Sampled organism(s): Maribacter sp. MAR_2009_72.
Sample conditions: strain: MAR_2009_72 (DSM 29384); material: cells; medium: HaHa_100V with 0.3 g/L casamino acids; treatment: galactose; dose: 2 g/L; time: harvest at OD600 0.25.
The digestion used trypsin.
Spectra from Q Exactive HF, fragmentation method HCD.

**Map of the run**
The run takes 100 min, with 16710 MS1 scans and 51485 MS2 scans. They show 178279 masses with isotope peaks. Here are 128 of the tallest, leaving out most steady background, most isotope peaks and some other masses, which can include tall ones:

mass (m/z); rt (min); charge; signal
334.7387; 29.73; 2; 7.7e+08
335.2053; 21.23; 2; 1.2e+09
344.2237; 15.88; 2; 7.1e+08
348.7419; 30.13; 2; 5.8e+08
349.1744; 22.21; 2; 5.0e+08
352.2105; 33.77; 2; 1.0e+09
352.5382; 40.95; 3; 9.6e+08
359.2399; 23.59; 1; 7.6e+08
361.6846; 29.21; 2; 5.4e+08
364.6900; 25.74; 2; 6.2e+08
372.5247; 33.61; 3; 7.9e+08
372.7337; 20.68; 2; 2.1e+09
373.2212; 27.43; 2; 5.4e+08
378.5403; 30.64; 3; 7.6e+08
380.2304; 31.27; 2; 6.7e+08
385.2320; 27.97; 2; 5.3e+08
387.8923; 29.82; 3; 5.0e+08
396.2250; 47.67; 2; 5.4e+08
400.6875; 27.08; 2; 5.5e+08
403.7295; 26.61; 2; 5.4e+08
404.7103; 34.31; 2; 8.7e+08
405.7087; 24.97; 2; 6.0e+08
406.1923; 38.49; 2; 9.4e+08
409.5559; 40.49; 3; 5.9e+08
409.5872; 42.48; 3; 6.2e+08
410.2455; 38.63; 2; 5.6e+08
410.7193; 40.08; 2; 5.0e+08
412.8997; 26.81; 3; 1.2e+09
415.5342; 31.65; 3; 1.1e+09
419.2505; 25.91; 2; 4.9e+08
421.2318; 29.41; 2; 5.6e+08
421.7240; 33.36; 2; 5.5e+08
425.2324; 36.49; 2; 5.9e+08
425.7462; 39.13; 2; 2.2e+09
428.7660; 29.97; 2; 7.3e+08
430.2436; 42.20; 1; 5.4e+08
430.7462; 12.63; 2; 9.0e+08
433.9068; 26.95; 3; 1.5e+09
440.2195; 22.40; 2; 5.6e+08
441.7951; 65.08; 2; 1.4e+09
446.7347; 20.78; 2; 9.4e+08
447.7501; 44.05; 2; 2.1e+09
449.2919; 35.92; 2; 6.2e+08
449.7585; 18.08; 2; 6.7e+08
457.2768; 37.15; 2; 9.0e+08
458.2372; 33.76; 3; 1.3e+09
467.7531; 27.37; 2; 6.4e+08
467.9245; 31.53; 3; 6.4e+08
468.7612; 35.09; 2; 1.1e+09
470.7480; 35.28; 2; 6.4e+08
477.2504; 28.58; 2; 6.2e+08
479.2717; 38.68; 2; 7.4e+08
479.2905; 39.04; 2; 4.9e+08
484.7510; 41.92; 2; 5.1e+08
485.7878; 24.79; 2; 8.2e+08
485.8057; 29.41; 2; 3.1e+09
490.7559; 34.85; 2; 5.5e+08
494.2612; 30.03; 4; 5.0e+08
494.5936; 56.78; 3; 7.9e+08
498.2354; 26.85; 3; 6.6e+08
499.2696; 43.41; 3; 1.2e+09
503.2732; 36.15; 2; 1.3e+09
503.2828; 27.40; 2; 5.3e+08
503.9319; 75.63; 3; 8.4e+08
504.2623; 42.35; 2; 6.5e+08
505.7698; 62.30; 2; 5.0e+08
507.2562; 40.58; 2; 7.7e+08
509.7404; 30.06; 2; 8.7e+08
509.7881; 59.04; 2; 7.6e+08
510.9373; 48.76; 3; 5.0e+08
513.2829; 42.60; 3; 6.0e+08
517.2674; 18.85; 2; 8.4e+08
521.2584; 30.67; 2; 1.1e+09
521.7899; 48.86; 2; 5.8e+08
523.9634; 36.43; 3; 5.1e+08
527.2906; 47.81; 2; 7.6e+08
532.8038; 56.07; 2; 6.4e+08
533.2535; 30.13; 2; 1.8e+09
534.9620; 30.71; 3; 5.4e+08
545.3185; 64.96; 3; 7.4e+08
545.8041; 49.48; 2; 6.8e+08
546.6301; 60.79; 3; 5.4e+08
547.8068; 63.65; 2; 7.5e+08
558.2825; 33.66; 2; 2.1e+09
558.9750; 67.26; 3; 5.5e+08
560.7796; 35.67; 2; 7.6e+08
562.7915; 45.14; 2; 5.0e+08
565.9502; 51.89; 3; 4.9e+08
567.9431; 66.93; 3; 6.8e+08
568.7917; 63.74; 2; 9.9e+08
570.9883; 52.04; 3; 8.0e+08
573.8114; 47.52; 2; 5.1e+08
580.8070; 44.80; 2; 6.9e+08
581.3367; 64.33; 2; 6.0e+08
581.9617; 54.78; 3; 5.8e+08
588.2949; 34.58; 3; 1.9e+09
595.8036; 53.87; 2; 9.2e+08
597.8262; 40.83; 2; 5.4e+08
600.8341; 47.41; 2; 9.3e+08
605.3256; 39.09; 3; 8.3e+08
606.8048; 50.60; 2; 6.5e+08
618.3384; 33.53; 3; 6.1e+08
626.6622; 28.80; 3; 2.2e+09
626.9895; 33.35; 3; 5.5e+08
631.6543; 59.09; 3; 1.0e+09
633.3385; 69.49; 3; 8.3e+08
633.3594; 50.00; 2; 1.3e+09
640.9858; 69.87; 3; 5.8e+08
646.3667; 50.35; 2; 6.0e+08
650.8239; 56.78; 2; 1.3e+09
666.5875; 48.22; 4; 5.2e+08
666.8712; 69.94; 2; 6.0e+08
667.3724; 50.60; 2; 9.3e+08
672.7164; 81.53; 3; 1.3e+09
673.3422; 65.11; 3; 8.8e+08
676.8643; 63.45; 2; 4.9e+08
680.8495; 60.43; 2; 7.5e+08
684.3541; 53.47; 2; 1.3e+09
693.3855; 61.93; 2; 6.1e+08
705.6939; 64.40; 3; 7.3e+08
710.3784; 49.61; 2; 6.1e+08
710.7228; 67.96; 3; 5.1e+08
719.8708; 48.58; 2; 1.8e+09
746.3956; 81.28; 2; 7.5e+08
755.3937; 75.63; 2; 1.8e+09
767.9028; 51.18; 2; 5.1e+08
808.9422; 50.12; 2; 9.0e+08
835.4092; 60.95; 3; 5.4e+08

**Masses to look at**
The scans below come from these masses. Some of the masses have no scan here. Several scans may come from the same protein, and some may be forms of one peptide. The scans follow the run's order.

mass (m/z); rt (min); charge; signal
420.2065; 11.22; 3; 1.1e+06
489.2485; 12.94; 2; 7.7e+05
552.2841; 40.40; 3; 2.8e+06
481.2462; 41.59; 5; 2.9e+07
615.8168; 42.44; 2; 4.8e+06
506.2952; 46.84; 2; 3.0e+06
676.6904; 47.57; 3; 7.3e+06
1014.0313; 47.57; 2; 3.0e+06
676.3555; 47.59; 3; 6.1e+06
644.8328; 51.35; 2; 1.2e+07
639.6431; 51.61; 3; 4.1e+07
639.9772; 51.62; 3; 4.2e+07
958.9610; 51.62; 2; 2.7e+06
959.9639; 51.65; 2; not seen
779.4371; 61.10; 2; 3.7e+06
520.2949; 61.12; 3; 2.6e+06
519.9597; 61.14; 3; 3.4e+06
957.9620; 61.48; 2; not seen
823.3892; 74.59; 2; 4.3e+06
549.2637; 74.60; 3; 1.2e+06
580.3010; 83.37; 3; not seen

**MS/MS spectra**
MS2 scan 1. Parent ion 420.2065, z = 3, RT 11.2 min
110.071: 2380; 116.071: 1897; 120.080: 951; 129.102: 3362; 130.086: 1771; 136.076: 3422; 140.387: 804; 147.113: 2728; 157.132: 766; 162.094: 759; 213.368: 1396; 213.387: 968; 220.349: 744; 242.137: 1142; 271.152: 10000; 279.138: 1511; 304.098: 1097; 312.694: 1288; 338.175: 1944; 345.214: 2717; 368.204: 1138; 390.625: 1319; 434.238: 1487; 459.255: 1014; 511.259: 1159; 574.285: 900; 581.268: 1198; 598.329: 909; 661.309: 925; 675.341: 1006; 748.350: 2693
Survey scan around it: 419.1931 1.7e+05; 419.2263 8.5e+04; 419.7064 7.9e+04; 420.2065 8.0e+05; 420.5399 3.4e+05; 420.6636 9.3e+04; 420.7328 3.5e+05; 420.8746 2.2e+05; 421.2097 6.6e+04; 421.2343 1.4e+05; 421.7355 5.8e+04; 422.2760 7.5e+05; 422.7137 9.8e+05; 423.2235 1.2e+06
Peptide call: not identified

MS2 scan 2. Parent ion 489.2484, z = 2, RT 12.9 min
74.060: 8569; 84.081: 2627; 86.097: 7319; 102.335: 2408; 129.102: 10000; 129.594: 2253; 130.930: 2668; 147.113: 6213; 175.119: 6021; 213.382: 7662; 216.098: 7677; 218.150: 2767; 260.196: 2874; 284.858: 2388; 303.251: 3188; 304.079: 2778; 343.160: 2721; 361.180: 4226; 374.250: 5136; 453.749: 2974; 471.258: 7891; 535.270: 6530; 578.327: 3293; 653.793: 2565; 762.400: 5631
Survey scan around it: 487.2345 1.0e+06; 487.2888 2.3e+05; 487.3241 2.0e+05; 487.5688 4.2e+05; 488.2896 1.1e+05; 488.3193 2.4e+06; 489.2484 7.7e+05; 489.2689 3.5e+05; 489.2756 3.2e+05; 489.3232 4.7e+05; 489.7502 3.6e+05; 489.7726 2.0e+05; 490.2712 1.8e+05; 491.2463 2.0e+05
Peptide call: TNNLTESAK (confidence 80%)
Interpreted peaks:
147.113 y1
218.150 y2
535.270 y5
762.400 y7
216.098 b2
129.102 y1-H2O
74.060 a1
84.081 imm(K-NH3)
86.097 imm(L/I)

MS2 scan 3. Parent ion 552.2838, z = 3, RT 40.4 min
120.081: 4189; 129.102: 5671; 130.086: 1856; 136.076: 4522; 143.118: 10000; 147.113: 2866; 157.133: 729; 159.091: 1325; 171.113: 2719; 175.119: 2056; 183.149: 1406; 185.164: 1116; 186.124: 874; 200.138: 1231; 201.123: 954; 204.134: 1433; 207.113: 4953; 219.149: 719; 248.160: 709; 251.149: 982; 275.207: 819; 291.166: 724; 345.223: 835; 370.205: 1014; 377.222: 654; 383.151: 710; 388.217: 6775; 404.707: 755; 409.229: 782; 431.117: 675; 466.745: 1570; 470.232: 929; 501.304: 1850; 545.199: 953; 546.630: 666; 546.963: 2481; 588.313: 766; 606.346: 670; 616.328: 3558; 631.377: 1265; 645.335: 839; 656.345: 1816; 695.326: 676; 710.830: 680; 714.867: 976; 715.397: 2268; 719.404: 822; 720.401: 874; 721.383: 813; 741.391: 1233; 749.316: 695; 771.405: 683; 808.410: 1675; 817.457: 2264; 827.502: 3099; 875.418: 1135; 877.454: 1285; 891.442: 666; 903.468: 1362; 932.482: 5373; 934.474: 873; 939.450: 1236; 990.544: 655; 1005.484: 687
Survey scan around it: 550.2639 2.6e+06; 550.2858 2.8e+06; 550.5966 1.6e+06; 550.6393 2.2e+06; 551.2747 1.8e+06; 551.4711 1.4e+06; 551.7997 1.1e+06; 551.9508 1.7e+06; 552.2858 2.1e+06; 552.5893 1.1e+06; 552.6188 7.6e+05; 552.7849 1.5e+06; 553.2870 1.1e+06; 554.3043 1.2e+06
Peptide call: LHHLSYGMVDLPSGK selected as M+1 (confidence 99%)
From: Arginine--tRNA ligase (argS, A0ABY0UQF6, Maribacter dokdonensis)
Interpreted peaks:
147.113 y1
204.134 y2
291.166 y3
501.304 y5
616.328 y6
715.397 y7
903.468 y9
251.149 b2
808.410 b7
404.707 b7++
939.450 b8
470.232 b8++
129.102 y1-H2O
130.086 y1-NH3
186.124 y2-H2O
370.205 y4-H2O
136.076 imm(Y)

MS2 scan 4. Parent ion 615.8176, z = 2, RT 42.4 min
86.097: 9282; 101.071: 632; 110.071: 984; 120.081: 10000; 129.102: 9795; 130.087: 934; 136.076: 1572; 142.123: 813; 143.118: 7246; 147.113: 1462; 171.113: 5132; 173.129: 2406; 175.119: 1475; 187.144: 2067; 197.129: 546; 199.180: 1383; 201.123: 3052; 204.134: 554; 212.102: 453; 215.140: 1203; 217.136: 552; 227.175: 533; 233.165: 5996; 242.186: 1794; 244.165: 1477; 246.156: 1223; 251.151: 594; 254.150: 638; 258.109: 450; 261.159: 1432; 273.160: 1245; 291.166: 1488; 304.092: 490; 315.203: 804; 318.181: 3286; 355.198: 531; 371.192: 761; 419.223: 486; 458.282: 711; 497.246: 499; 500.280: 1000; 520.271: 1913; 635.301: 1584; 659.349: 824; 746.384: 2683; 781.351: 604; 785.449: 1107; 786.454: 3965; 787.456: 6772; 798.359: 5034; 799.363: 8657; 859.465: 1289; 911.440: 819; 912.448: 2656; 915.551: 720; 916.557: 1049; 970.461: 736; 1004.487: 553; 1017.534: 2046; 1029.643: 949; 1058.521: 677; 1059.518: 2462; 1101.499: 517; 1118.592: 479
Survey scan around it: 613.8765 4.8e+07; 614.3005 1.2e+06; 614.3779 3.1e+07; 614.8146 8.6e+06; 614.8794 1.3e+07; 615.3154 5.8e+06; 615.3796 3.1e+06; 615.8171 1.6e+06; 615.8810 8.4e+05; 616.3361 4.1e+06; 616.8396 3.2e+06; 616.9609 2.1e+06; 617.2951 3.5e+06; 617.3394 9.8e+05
Peptide call: AVFIYDTQSGK selected as M+2 (confidence 99%)
Interpreted peaks:
147.113 y1
204.134 y2
291.166 y3
419.223 y4
520.271 y5
635.301 y6
798.359 y7
911.440 y8
1058.521 y9
171.113 b2
318.181 b3
129.102 y1-H2O
130.087 y1-NH3
143.118 a2
86.097 imm(L/I)
101.071 imm(Q)
120.081 imm(F)
136.076 imm(Y)
799.363 y7 13C
912.448 y8 13C
1059.518 y9 13C

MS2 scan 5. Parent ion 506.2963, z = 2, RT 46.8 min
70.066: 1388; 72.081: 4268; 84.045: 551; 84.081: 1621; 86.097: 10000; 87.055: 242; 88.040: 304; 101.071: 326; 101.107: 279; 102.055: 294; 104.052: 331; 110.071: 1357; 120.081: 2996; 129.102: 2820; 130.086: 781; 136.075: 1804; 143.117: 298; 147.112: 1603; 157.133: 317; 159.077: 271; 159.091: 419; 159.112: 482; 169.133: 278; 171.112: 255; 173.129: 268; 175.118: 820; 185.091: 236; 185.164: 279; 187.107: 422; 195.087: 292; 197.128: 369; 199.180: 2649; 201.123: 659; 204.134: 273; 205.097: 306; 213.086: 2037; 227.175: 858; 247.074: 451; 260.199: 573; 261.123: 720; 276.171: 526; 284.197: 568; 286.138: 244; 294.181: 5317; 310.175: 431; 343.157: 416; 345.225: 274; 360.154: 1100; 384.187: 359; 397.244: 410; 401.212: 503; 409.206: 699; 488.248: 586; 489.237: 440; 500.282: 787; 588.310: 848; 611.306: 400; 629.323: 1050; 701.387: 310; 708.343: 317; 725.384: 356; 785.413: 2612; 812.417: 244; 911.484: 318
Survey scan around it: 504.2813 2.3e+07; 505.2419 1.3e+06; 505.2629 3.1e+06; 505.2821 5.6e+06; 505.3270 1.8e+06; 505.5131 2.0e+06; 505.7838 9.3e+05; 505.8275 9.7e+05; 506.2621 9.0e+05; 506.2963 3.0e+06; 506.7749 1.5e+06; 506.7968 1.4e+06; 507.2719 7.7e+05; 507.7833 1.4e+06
Peptide call: LLGVEVPER (confidence 99%)
From: Arginine--tRNA ligase (argS, A0ABY0UQF6, Maribacter dokdonensis)
Interpreted peaks:
175.118 y1
401.212 y3
500.282 y4
629.323 y5
785.413 y7
227.175 b2
284.197 b3
384.187 y3-NH3
199.180 a2
143.117 internal-LG-CO
169.133 internal-VP-CO
171.112 internal-LG
197.128 internal-VP
286.138 internal-GVE
70.066 imm(P)
72.081 imm(V)
84.045 imm(E-H2O)
86.097 imm(L/I)
102.055 imm(E)

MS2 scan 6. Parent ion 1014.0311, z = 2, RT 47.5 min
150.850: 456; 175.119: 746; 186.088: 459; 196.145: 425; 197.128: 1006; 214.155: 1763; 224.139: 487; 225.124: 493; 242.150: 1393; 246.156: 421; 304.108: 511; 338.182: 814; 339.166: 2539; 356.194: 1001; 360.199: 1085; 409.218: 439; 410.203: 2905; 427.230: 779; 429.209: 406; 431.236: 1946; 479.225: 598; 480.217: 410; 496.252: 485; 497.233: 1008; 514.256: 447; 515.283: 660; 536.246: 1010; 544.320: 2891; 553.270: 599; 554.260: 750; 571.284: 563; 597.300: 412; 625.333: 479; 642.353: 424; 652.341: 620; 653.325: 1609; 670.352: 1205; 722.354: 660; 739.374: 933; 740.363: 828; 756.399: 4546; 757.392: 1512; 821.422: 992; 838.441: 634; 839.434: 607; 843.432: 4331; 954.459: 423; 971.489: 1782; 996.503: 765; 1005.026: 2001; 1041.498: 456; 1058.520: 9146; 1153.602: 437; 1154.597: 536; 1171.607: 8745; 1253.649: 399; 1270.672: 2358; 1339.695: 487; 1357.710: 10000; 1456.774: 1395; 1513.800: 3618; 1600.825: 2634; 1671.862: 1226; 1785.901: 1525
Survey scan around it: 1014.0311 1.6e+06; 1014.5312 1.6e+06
Peptide call: QINASGVSVISQSPDIANAR (confidence 99%)
Interpreted peaks:
175.119 y1
246.156 y2
360.199 y3
431.236 y4
544.320 y5
756.399 y7
843.432 y8
971.489 y9
1058.520 y10
1171.607 y11
1270.672 y12
1357.710 y13
1456.774 y14
1513.800 y15
1600.825 y16
1671.862 y17
1785.901 y18
242.150 b2
356.194 b3
427.230 b4
571.284 b6
670.352 b7
954.459 y9-NH3
1041.498 y10-NH3
1153.602 y11-H2O
1339.695 y13-H2O
224.139 b2-H2O
225.124 b2-NH3
338.182 b3-H2O
339.166 b3-NH3
409.218 b4-H2O
410.203 b4-NH3
496.252 b5-H2O
497.233 b5-NH3
553.270 b6-H2O
554.260 b6-NH3
652.341 b7-H2O
653.325 b7-NH3
739.374 b8-H2O
740.363 b8-NH3
838.441 b9-H2O
839.434 b9-NH3
1253.649 b13-H2O
214.155 a2
642.353 a7
1005.026 precursor-H2O++
186.088 internal-NA
1154.597 y11-H2O 13C

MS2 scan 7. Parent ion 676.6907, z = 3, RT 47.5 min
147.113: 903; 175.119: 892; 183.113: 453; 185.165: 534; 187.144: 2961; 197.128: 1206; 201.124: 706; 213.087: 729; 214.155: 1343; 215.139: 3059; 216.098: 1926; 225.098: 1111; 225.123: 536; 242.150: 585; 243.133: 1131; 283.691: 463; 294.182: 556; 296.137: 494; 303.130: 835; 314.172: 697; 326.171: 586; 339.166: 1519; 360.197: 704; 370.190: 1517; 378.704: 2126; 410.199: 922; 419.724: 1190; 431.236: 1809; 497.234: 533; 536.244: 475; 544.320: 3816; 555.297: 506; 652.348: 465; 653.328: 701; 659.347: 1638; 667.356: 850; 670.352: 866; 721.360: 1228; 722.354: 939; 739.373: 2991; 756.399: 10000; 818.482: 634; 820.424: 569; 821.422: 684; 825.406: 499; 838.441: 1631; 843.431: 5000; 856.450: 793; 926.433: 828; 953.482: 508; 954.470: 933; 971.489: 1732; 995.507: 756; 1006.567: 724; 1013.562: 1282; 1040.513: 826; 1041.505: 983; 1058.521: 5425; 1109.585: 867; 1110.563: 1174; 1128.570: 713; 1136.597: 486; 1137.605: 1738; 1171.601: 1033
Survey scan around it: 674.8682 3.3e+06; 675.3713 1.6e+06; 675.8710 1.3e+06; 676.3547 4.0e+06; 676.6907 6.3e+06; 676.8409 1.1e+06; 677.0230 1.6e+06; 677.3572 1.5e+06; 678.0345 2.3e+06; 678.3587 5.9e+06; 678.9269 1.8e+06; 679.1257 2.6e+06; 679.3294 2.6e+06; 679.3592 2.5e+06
Peptide call: QINASGVSVISQSPDIANAR selected as M+1 (confidence 99%)
Interpreted peaks:
175.119 y1
360.197 y3
431.236 y4
544.320 y5
659.347 y6
756.399 y7
378.704 y7++
843.431 y8
971.489 y9
1058.521 y10
1171.601 y11
242.150 b2
670.352 b7
856.450 b9
370.190 y7-NH3++
953.482 y9-H2O
954.470 y9-NH3
1040.513 y10-H2O
225.123 b2-NH3
339.166 b3-NH3
410.199 b4-NH3
497.234 b5-NH3
653.328 b7-NH3
739.373 b8-H2O
838.441 b9-H2O
214.155 a2
183.113 internal-IS-H2O
201.124 internal-IS
213.087 internal-PD
216.098 internal-SQ
303.130 internal-SQS
326.171 internal-PDI

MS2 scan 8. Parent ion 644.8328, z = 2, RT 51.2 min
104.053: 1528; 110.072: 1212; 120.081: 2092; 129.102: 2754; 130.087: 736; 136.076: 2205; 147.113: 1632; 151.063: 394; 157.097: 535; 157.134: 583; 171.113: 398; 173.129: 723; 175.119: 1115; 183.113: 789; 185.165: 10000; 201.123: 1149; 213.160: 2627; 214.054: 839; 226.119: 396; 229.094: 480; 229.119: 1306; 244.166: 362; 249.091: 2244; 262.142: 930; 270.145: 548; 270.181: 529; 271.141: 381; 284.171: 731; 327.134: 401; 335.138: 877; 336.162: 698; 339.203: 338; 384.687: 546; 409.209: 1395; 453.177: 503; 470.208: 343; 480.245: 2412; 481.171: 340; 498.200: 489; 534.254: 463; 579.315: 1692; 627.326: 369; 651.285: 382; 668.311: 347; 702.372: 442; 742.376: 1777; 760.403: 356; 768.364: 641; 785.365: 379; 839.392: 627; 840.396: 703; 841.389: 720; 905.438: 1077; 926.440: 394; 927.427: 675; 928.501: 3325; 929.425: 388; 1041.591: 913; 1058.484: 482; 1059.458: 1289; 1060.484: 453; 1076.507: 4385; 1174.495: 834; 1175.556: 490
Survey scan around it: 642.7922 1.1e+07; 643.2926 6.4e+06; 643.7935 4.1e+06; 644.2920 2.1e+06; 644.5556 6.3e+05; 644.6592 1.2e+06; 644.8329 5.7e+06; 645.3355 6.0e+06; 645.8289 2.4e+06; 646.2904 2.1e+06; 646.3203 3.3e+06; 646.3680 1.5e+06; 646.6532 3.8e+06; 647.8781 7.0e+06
Peptide call: LVGNYYVAFDK (confidence 99%)
From: Arginine--tRNA ligase (argS, A0ABY0UQF6, Maribacter dokdonensis)
Interpreted peaks:
147.113 y1
262.142 y2
409.209 y3
480.245 y4
579.315 y5
742.376 y6
905.438 y7
1076.507 y9
213.160 b2
270.181 b3
129.102 y1-H2O
130.087 y1-NH3
1058.484 y9-H2O
185.165 a2
157.097 internal-VG
171.113 internal-VA
271.141 internal-VGN
327.134 internal-YY
335.138 internal-GNY
498.200 internal-GNYY
120.081 imm(F)
136.076 imm(Y)

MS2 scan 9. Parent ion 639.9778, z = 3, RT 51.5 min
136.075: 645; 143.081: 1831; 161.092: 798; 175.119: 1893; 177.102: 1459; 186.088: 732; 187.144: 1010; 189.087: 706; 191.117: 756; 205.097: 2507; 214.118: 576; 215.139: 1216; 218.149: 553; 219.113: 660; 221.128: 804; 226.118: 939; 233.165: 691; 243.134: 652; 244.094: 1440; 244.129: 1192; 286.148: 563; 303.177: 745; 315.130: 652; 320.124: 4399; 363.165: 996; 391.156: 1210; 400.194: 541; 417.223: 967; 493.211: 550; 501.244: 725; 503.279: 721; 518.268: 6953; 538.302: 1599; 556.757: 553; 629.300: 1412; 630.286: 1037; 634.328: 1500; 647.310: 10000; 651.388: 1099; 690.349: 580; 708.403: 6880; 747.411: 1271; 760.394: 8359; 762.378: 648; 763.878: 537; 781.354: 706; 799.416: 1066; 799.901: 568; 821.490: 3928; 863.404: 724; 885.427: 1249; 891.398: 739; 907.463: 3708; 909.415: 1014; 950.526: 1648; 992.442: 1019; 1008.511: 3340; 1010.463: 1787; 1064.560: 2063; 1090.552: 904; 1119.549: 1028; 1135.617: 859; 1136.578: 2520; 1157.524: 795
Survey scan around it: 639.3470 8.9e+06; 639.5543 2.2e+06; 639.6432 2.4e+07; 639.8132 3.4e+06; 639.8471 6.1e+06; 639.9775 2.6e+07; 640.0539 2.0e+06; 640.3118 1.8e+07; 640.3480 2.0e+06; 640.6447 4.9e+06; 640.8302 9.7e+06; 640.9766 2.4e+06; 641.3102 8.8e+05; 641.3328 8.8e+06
Peptide call: FGDAFDKQTFLETNQR selected as M+1 (confidence 99%)
Interpreted peaks:
175.119 y1
303.177 y2
417.223 y3
518.268 y4
647.310 y5
760.394 y6
907.463 y7
1008.511 y8
1136.578 y9
690.349 y11++
763.878 y12++
885.427 y15++
205.097 b2
320.124 b3
781.354 b7
909.415 b8
1010.463 b9
1157.524 b10
286.148 y2-NH3
400.194 y3-NH3
501.244 y4-NH3
629.300 y5-H2O
630.286 y5-NH3
1119.549 y9-NH3
891.398 b8-H2O
992.442 b9-H2O
177.102 a2
191.117 internal-AF-CO
215.139 internal-LE-CO
219.113 internal-AF
243.134 internal-LE
244.094 internal-GDA
244.129 internal-DK

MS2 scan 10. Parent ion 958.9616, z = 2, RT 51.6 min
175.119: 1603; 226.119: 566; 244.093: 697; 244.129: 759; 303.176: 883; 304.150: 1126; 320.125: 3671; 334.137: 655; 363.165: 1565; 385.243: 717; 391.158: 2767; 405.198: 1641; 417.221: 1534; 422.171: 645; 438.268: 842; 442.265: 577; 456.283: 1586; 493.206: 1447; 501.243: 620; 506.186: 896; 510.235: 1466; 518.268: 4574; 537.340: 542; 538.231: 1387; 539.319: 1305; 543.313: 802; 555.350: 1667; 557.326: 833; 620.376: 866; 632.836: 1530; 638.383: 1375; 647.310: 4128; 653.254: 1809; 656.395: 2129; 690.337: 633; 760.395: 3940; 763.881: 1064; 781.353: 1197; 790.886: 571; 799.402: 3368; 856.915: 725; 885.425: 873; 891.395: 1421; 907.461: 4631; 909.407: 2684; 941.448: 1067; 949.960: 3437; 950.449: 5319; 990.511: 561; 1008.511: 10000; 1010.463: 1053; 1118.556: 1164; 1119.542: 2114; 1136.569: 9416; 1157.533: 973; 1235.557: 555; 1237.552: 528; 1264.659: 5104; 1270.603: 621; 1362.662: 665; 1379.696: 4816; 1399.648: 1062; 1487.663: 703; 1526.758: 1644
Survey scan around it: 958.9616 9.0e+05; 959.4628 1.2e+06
Peptide call: FGDAFDKQTFLETNQR (confidence 99%)
Interpreted peaks:
175.119 y1
303.176 y2
417.221 y3
518.268 y4
647.310 y5
760.395 y6
907.461 y7
1008.511 y8
1136.569 y9
1264.659 y10
632.836 y10++
1379.696 y11
1526.758 y12
763.881 y12++
799.402 y13++
856.915 y14++
885.425 y15++
320.125 b3
391.158 b4
538.231 b5
653.254 b6
781.353 b7
909.407 b8
1010.463 b9
1157.533 b10
1270.603 b11
1399.648 b12
501.243 y4-NH3
990.511 y8-H2O
1118.556 y9-H2O
1119.542 y9-NH3
1362.662 y11-NH3
790.886 y13-NH3++
891.395 b8-H2O
363.165 a4
510.235 a5
949.960 precursor-H2O++
950.449 precursor-NH3++
244.093 internal-GDA
244.129 internal-DK
334.137 internal-DAF

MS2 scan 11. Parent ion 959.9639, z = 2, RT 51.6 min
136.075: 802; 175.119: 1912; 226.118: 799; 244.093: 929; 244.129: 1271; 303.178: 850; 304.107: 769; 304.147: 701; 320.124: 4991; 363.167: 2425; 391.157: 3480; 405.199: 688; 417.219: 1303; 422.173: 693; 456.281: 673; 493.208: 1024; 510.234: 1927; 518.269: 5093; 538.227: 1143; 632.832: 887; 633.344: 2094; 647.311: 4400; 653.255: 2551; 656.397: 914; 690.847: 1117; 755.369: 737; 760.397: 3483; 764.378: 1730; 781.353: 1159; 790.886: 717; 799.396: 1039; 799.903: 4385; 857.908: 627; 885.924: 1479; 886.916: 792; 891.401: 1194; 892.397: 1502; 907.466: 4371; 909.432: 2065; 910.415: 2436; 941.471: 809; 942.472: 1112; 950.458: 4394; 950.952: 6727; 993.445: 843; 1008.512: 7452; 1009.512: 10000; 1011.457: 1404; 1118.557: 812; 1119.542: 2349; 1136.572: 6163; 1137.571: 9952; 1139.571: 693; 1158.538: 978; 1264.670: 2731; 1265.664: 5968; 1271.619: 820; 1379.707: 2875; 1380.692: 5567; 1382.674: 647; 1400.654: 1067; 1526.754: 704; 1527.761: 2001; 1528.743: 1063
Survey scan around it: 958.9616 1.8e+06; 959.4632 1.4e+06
Peptide call: FGDAFDKQTFLETNQR selected as M+2 (confidence 98%)
Interpreted peaks:
175.119 y1
303.178 y2
417.219 y3
518.269 y4
647.311 y5
760.397 y6
907.466 y7
1008.512 y8
1136.572 y9
1264.670 y10
632.832 y10++
1379.707 y11
1526.754 y12
799.396 y13++
320.124 b3
391.157 b4
538.227 b5
653.255 b6
781.353 b7
1118.557 y9-H2O
1119.542 y9-NH3
755.369 y12-NH3++
790.886 y13-NH3++
891.401 b8-H2O
892.397 b8-NH3
993.445 b9-NH3
363.167 a4
510.234 a5
950.458 precursor-NH3++
244.093 internal-GDA
244.129 internal-DK
799.903 y13++ 13C
950.952 precursor-NH3++ 13C
1009.512 y8 13C
1137.571 y9 13C
1265.664 y10 13C
1527.761 y12 13C

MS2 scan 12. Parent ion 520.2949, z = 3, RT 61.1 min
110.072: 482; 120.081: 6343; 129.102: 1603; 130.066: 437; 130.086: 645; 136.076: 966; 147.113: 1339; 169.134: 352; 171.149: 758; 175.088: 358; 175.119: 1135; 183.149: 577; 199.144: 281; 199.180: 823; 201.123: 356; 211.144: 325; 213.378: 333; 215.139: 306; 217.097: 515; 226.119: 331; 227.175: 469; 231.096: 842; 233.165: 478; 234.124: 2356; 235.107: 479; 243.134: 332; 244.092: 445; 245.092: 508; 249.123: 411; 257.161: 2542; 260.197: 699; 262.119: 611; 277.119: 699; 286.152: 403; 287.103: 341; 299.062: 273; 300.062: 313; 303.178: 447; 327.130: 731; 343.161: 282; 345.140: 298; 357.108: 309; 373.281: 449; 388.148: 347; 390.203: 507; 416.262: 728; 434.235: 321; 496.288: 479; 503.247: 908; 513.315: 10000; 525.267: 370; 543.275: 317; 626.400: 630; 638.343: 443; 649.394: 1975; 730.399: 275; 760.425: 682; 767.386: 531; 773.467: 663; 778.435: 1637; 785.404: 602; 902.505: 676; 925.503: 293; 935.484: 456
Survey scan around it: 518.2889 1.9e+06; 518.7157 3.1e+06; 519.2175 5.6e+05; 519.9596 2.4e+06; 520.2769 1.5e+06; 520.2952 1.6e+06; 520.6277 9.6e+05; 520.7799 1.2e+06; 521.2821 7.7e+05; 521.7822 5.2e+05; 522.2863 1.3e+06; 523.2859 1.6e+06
Peptide call: VVNETIEFIPLQR selected as M+1 (confidence 99%)
Interpreted peaks:
175.119 y1
303.178 y2
416.262 y3
513.315 y4
257.161 y4++
626.400 y5
773.467 y6
902.505 y7
199.144 b2
543.275 b5
785.404 b7
286.152 y2-NH3
496.288 y4-NH3
525.267 b5-H2O
767.386 b7-H2O
171.149 a2
183.149 internal-IP-CO
211.144 internal-IP
215.139 internal-TI
231.096 internal-ET
243.134 internal-IE
244.092 internal-NE
249.123 internal-EF-CO
277.119 internal-EF
327.130 internal-NET-H2O
343.161 internal-VNE
345.140 internal-NET
390.203 internal-IEF
120.081 imm(F)

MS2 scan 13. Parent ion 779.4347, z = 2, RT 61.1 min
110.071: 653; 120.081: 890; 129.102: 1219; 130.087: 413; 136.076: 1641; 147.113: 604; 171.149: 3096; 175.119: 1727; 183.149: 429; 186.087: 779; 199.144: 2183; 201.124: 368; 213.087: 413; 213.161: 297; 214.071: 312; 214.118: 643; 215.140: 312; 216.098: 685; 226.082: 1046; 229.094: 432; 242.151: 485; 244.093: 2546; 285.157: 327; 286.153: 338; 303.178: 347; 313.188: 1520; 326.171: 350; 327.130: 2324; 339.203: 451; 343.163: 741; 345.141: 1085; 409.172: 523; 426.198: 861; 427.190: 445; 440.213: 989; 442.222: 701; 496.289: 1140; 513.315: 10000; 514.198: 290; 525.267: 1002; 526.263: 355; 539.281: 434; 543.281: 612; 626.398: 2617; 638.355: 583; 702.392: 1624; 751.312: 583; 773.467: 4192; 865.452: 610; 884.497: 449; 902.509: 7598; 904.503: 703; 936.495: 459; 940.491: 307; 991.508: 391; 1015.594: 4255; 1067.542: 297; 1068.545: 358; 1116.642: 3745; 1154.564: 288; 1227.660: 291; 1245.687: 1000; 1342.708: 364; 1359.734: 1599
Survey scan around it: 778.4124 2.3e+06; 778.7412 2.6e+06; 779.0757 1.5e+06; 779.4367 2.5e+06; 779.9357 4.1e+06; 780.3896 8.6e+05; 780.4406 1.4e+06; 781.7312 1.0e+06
Peptide call: VVNETIEFIPLQR (confidence 99%)
Interpreted peaks:
175.119 y1
303.178 y2
513.315 y4
626.398 y5
773.467 y6
902.509 y7
1015.594 y8
1116.642 y9
1245.687 y10
1359.734 y11
199.144 b2
313.188 b3
543.281 b5
286.153 y2-NH3
496.289 y4-NH3
884.497 y7-H2O
1342.708 y11-NH3
525.267 b5-H2O
638.355 b6-H2O
171.149 a2
214.118 internal-VN
215.140 internal-TI
216.098 internal-NE-CO
226.082 internal-NE-H2O
242.151 internal-LQ
244.093 internal-NE
327.130 internal-NET-H2O
339.203 internal-PLQ
343.163 internal-VNE
345.141 internal-NET
120.081 imm(F)

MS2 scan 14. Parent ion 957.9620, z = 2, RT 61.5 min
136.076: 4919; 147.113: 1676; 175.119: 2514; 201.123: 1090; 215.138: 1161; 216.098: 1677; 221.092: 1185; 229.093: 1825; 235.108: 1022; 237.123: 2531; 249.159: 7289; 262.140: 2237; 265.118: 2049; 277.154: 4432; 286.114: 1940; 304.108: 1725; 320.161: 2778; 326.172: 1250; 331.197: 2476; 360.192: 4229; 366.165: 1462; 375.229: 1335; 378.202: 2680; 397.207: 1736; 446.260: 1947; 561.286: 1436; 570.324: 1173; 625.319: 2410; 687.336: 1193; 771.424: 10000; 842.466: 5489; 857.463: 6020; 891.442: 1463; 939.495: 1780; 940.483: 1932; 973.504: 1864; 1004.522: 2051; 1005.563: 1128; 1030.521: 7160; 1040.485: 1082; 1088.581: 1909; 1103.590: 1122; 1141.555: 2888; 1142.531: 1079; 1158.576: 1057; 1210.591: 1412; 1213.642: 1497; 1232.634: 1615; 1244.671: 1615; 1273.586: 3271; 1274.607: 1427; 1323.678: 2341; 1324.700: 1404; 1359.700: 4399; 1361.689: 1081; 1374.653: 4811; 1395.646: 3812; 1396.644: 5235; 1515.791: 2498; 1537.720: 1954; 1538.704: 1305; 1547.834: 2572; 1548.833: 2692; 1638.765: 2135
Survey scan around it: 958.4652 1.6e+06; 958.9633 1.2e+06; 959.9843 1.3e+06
Peptide call: YITYTDQGMAPLDAIDK (confidence 99%)
Interpreted peaks:
147.113 y1
262.140 y2
446.260 y4
561.286 y5
771.424 y7
842.466 y8
973.504 y9
1030.521 y10
1158.576 y11
1374.653 y13
1537.720 y14
1638.765 y15
277.154 b2
378.202 b3
1141.555 y11-NH3
360.192 b3-H2O
249.159 a2
215.138 internal-IT
237.123 internal-TY-CO
265.118 internal-TY
326.172 internal-PLD
366.165 internal-TYT
397.207 internal-APLD
625.319 internal-PLDAID
136.076 imm(Y)

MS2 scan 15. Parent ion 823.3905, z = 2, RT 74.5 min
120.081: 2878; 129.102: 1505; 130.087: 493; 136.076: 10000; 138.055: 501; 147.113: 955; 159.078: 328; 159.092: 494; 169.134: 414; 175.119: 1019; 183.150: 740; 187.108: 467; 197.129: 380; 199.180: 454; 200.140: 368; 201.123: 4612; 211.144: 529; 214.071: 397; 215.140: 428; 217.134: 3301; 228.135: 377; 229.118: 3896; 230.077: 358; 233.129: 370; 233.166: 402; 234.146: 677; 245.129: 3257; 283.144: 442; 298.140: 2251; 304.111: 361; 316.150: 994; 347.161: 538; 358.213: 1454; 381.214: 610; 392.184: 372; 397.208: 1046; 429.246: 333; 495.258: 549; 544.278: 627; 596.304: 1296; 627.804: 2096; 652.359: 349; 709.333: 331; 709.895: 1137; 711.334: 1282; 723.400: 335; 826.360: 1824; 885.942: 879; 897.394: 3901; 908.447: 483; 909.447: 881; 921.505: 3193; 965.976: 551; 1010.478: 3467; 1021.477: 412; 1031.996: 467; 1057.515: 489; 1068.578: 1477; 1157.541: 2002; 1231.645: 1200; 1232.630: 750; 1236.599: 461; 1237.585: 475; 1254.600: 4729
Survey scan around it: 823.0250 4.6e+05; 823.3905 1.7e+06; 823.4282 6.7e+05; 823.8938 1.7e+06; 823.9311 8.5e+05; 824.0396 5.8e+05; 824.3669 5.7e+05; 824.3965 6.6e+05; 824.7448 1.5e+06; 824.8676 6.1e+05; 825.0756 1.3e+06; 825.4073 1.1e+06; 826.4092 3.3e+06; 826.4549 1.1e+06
Peptide call: DIYPFLADDTNFSK (confidence 99%)
Interpreted peaks:
147.113 y1
234.146 y2
381.214 y3
495.258 y4
596.304 y5
711.334 y6
826.360 y7
897.394 y8
1010.478 y9
1157.541 y10
1254.600 y11
627.804 y11++
709.333 y12++
229.118 b2
392.184 b3
129.102 y1-H2O
130.087 y1-NH3
1236.599 y11-H2O
1237.585 y11-NH3
201.123 a2
217.134 internal-PF-CO
245.129 internal-PF
358.213 internal-PFL
544.278 internal-PFLAD
120.081 imm(F)
136.076 imm(Y)

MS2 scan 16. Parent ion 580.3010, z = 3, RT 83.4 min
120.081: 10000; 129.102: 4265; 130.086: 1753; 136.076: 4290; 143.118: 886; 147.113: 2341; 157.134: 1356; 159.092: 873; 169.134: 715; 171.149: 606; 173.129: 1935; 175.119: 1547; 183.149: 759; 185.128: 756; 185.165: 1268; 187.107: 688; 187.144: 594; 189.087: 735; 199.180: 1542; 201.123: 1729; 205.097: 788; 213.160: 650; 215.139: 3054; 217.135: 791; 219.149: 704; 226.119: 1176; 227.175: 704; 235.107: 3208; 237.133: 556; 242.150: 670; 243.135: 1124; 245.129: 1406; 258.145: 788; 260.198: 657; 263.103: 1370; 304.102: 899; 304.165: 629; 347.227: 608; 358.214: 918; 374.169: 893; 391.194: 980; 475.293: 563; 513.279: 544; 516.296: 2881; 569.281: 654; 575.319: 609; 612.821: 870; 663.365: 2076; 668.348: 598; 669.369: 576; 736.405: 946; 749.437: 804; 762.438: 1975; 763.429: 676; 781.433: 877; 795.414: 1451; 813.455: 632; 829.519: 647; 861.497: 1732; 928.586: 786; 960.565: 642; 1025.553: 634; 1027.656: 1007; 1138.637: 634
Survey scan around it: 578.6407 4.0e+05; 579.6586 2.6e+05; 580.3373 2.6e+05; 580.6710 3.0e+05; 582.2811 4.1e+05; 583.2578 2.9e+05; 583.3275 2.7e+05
Peptide call: DFEGDITVVVFPMLR selected as M+1 (confidence 99%)
From: a variant or close relative of Arginine--tRNA ligase (argS, A0ABY0UQF6, Maribacter dokdonensis)
Interpreted peaks:
175.119 y1
516.296 y4
663.365 y5
762.438 y6
861.497 y7
960.565 y8
263.103 b2
235.107 a2
120.081 imm(F)

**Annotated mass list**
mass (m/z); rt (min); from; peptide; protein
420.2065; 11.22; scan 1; not assigned; -
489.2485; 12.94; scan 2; TNNLTESAK (uncertain); -
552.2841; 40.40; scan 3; LHHLSYGMVDLPSGK selected as M+1; argS
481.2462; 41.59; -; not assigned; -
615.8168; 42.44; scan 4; AVFIYDTQSGK selected as M+2; -
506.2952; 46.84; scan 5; LLGVEVPER; argS
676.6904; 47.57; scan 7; QINASGVSVISQSPDIANAR selected as M+1; -
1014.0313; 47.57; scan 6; QINASGVSVISQSPDIANAR; -
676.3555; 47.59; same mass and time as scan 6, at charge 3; QINASGVSVISQSPDIANAR; -
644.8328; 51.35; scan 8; LVGNYYVAFDK; argS
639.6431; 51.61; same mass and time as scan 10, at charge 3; FGDAFDKQTFLETNQR; -
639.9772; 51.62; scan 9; FGDAFDKQTFLETNQR selected as M+1; -
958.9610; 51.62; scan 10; FGDAFDKQTFLETNQR; -
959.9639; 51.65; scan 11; FGDAFDKQTFLETNQR selected as M+2; -
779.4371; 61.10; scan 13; VVNETIEFIPLQR; -
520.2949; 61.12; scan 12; VVNETIEFIPLQR selected as M+1; -
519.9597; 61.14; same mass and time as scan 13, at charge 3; VVNETIEFIPLQR; -
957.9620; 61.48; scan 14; YITYTDQGMAPLDAIDK; -
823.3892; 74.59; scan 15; DIYPFLADDTNFSK; -
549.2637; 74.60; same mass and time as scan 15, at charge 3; DIYPFLADDTNFSK; -
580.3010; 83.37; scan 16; DFEGDITVVVFPMLR selected as M+1; a variant or close relative of argS

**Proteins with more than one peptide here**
- Scans 3, 5, 8 and 16: 4 peptides of Arginine--tRNA ligase (argS, A0ABY0UQF6, Maribacter dokdonensis) or of its close relatives.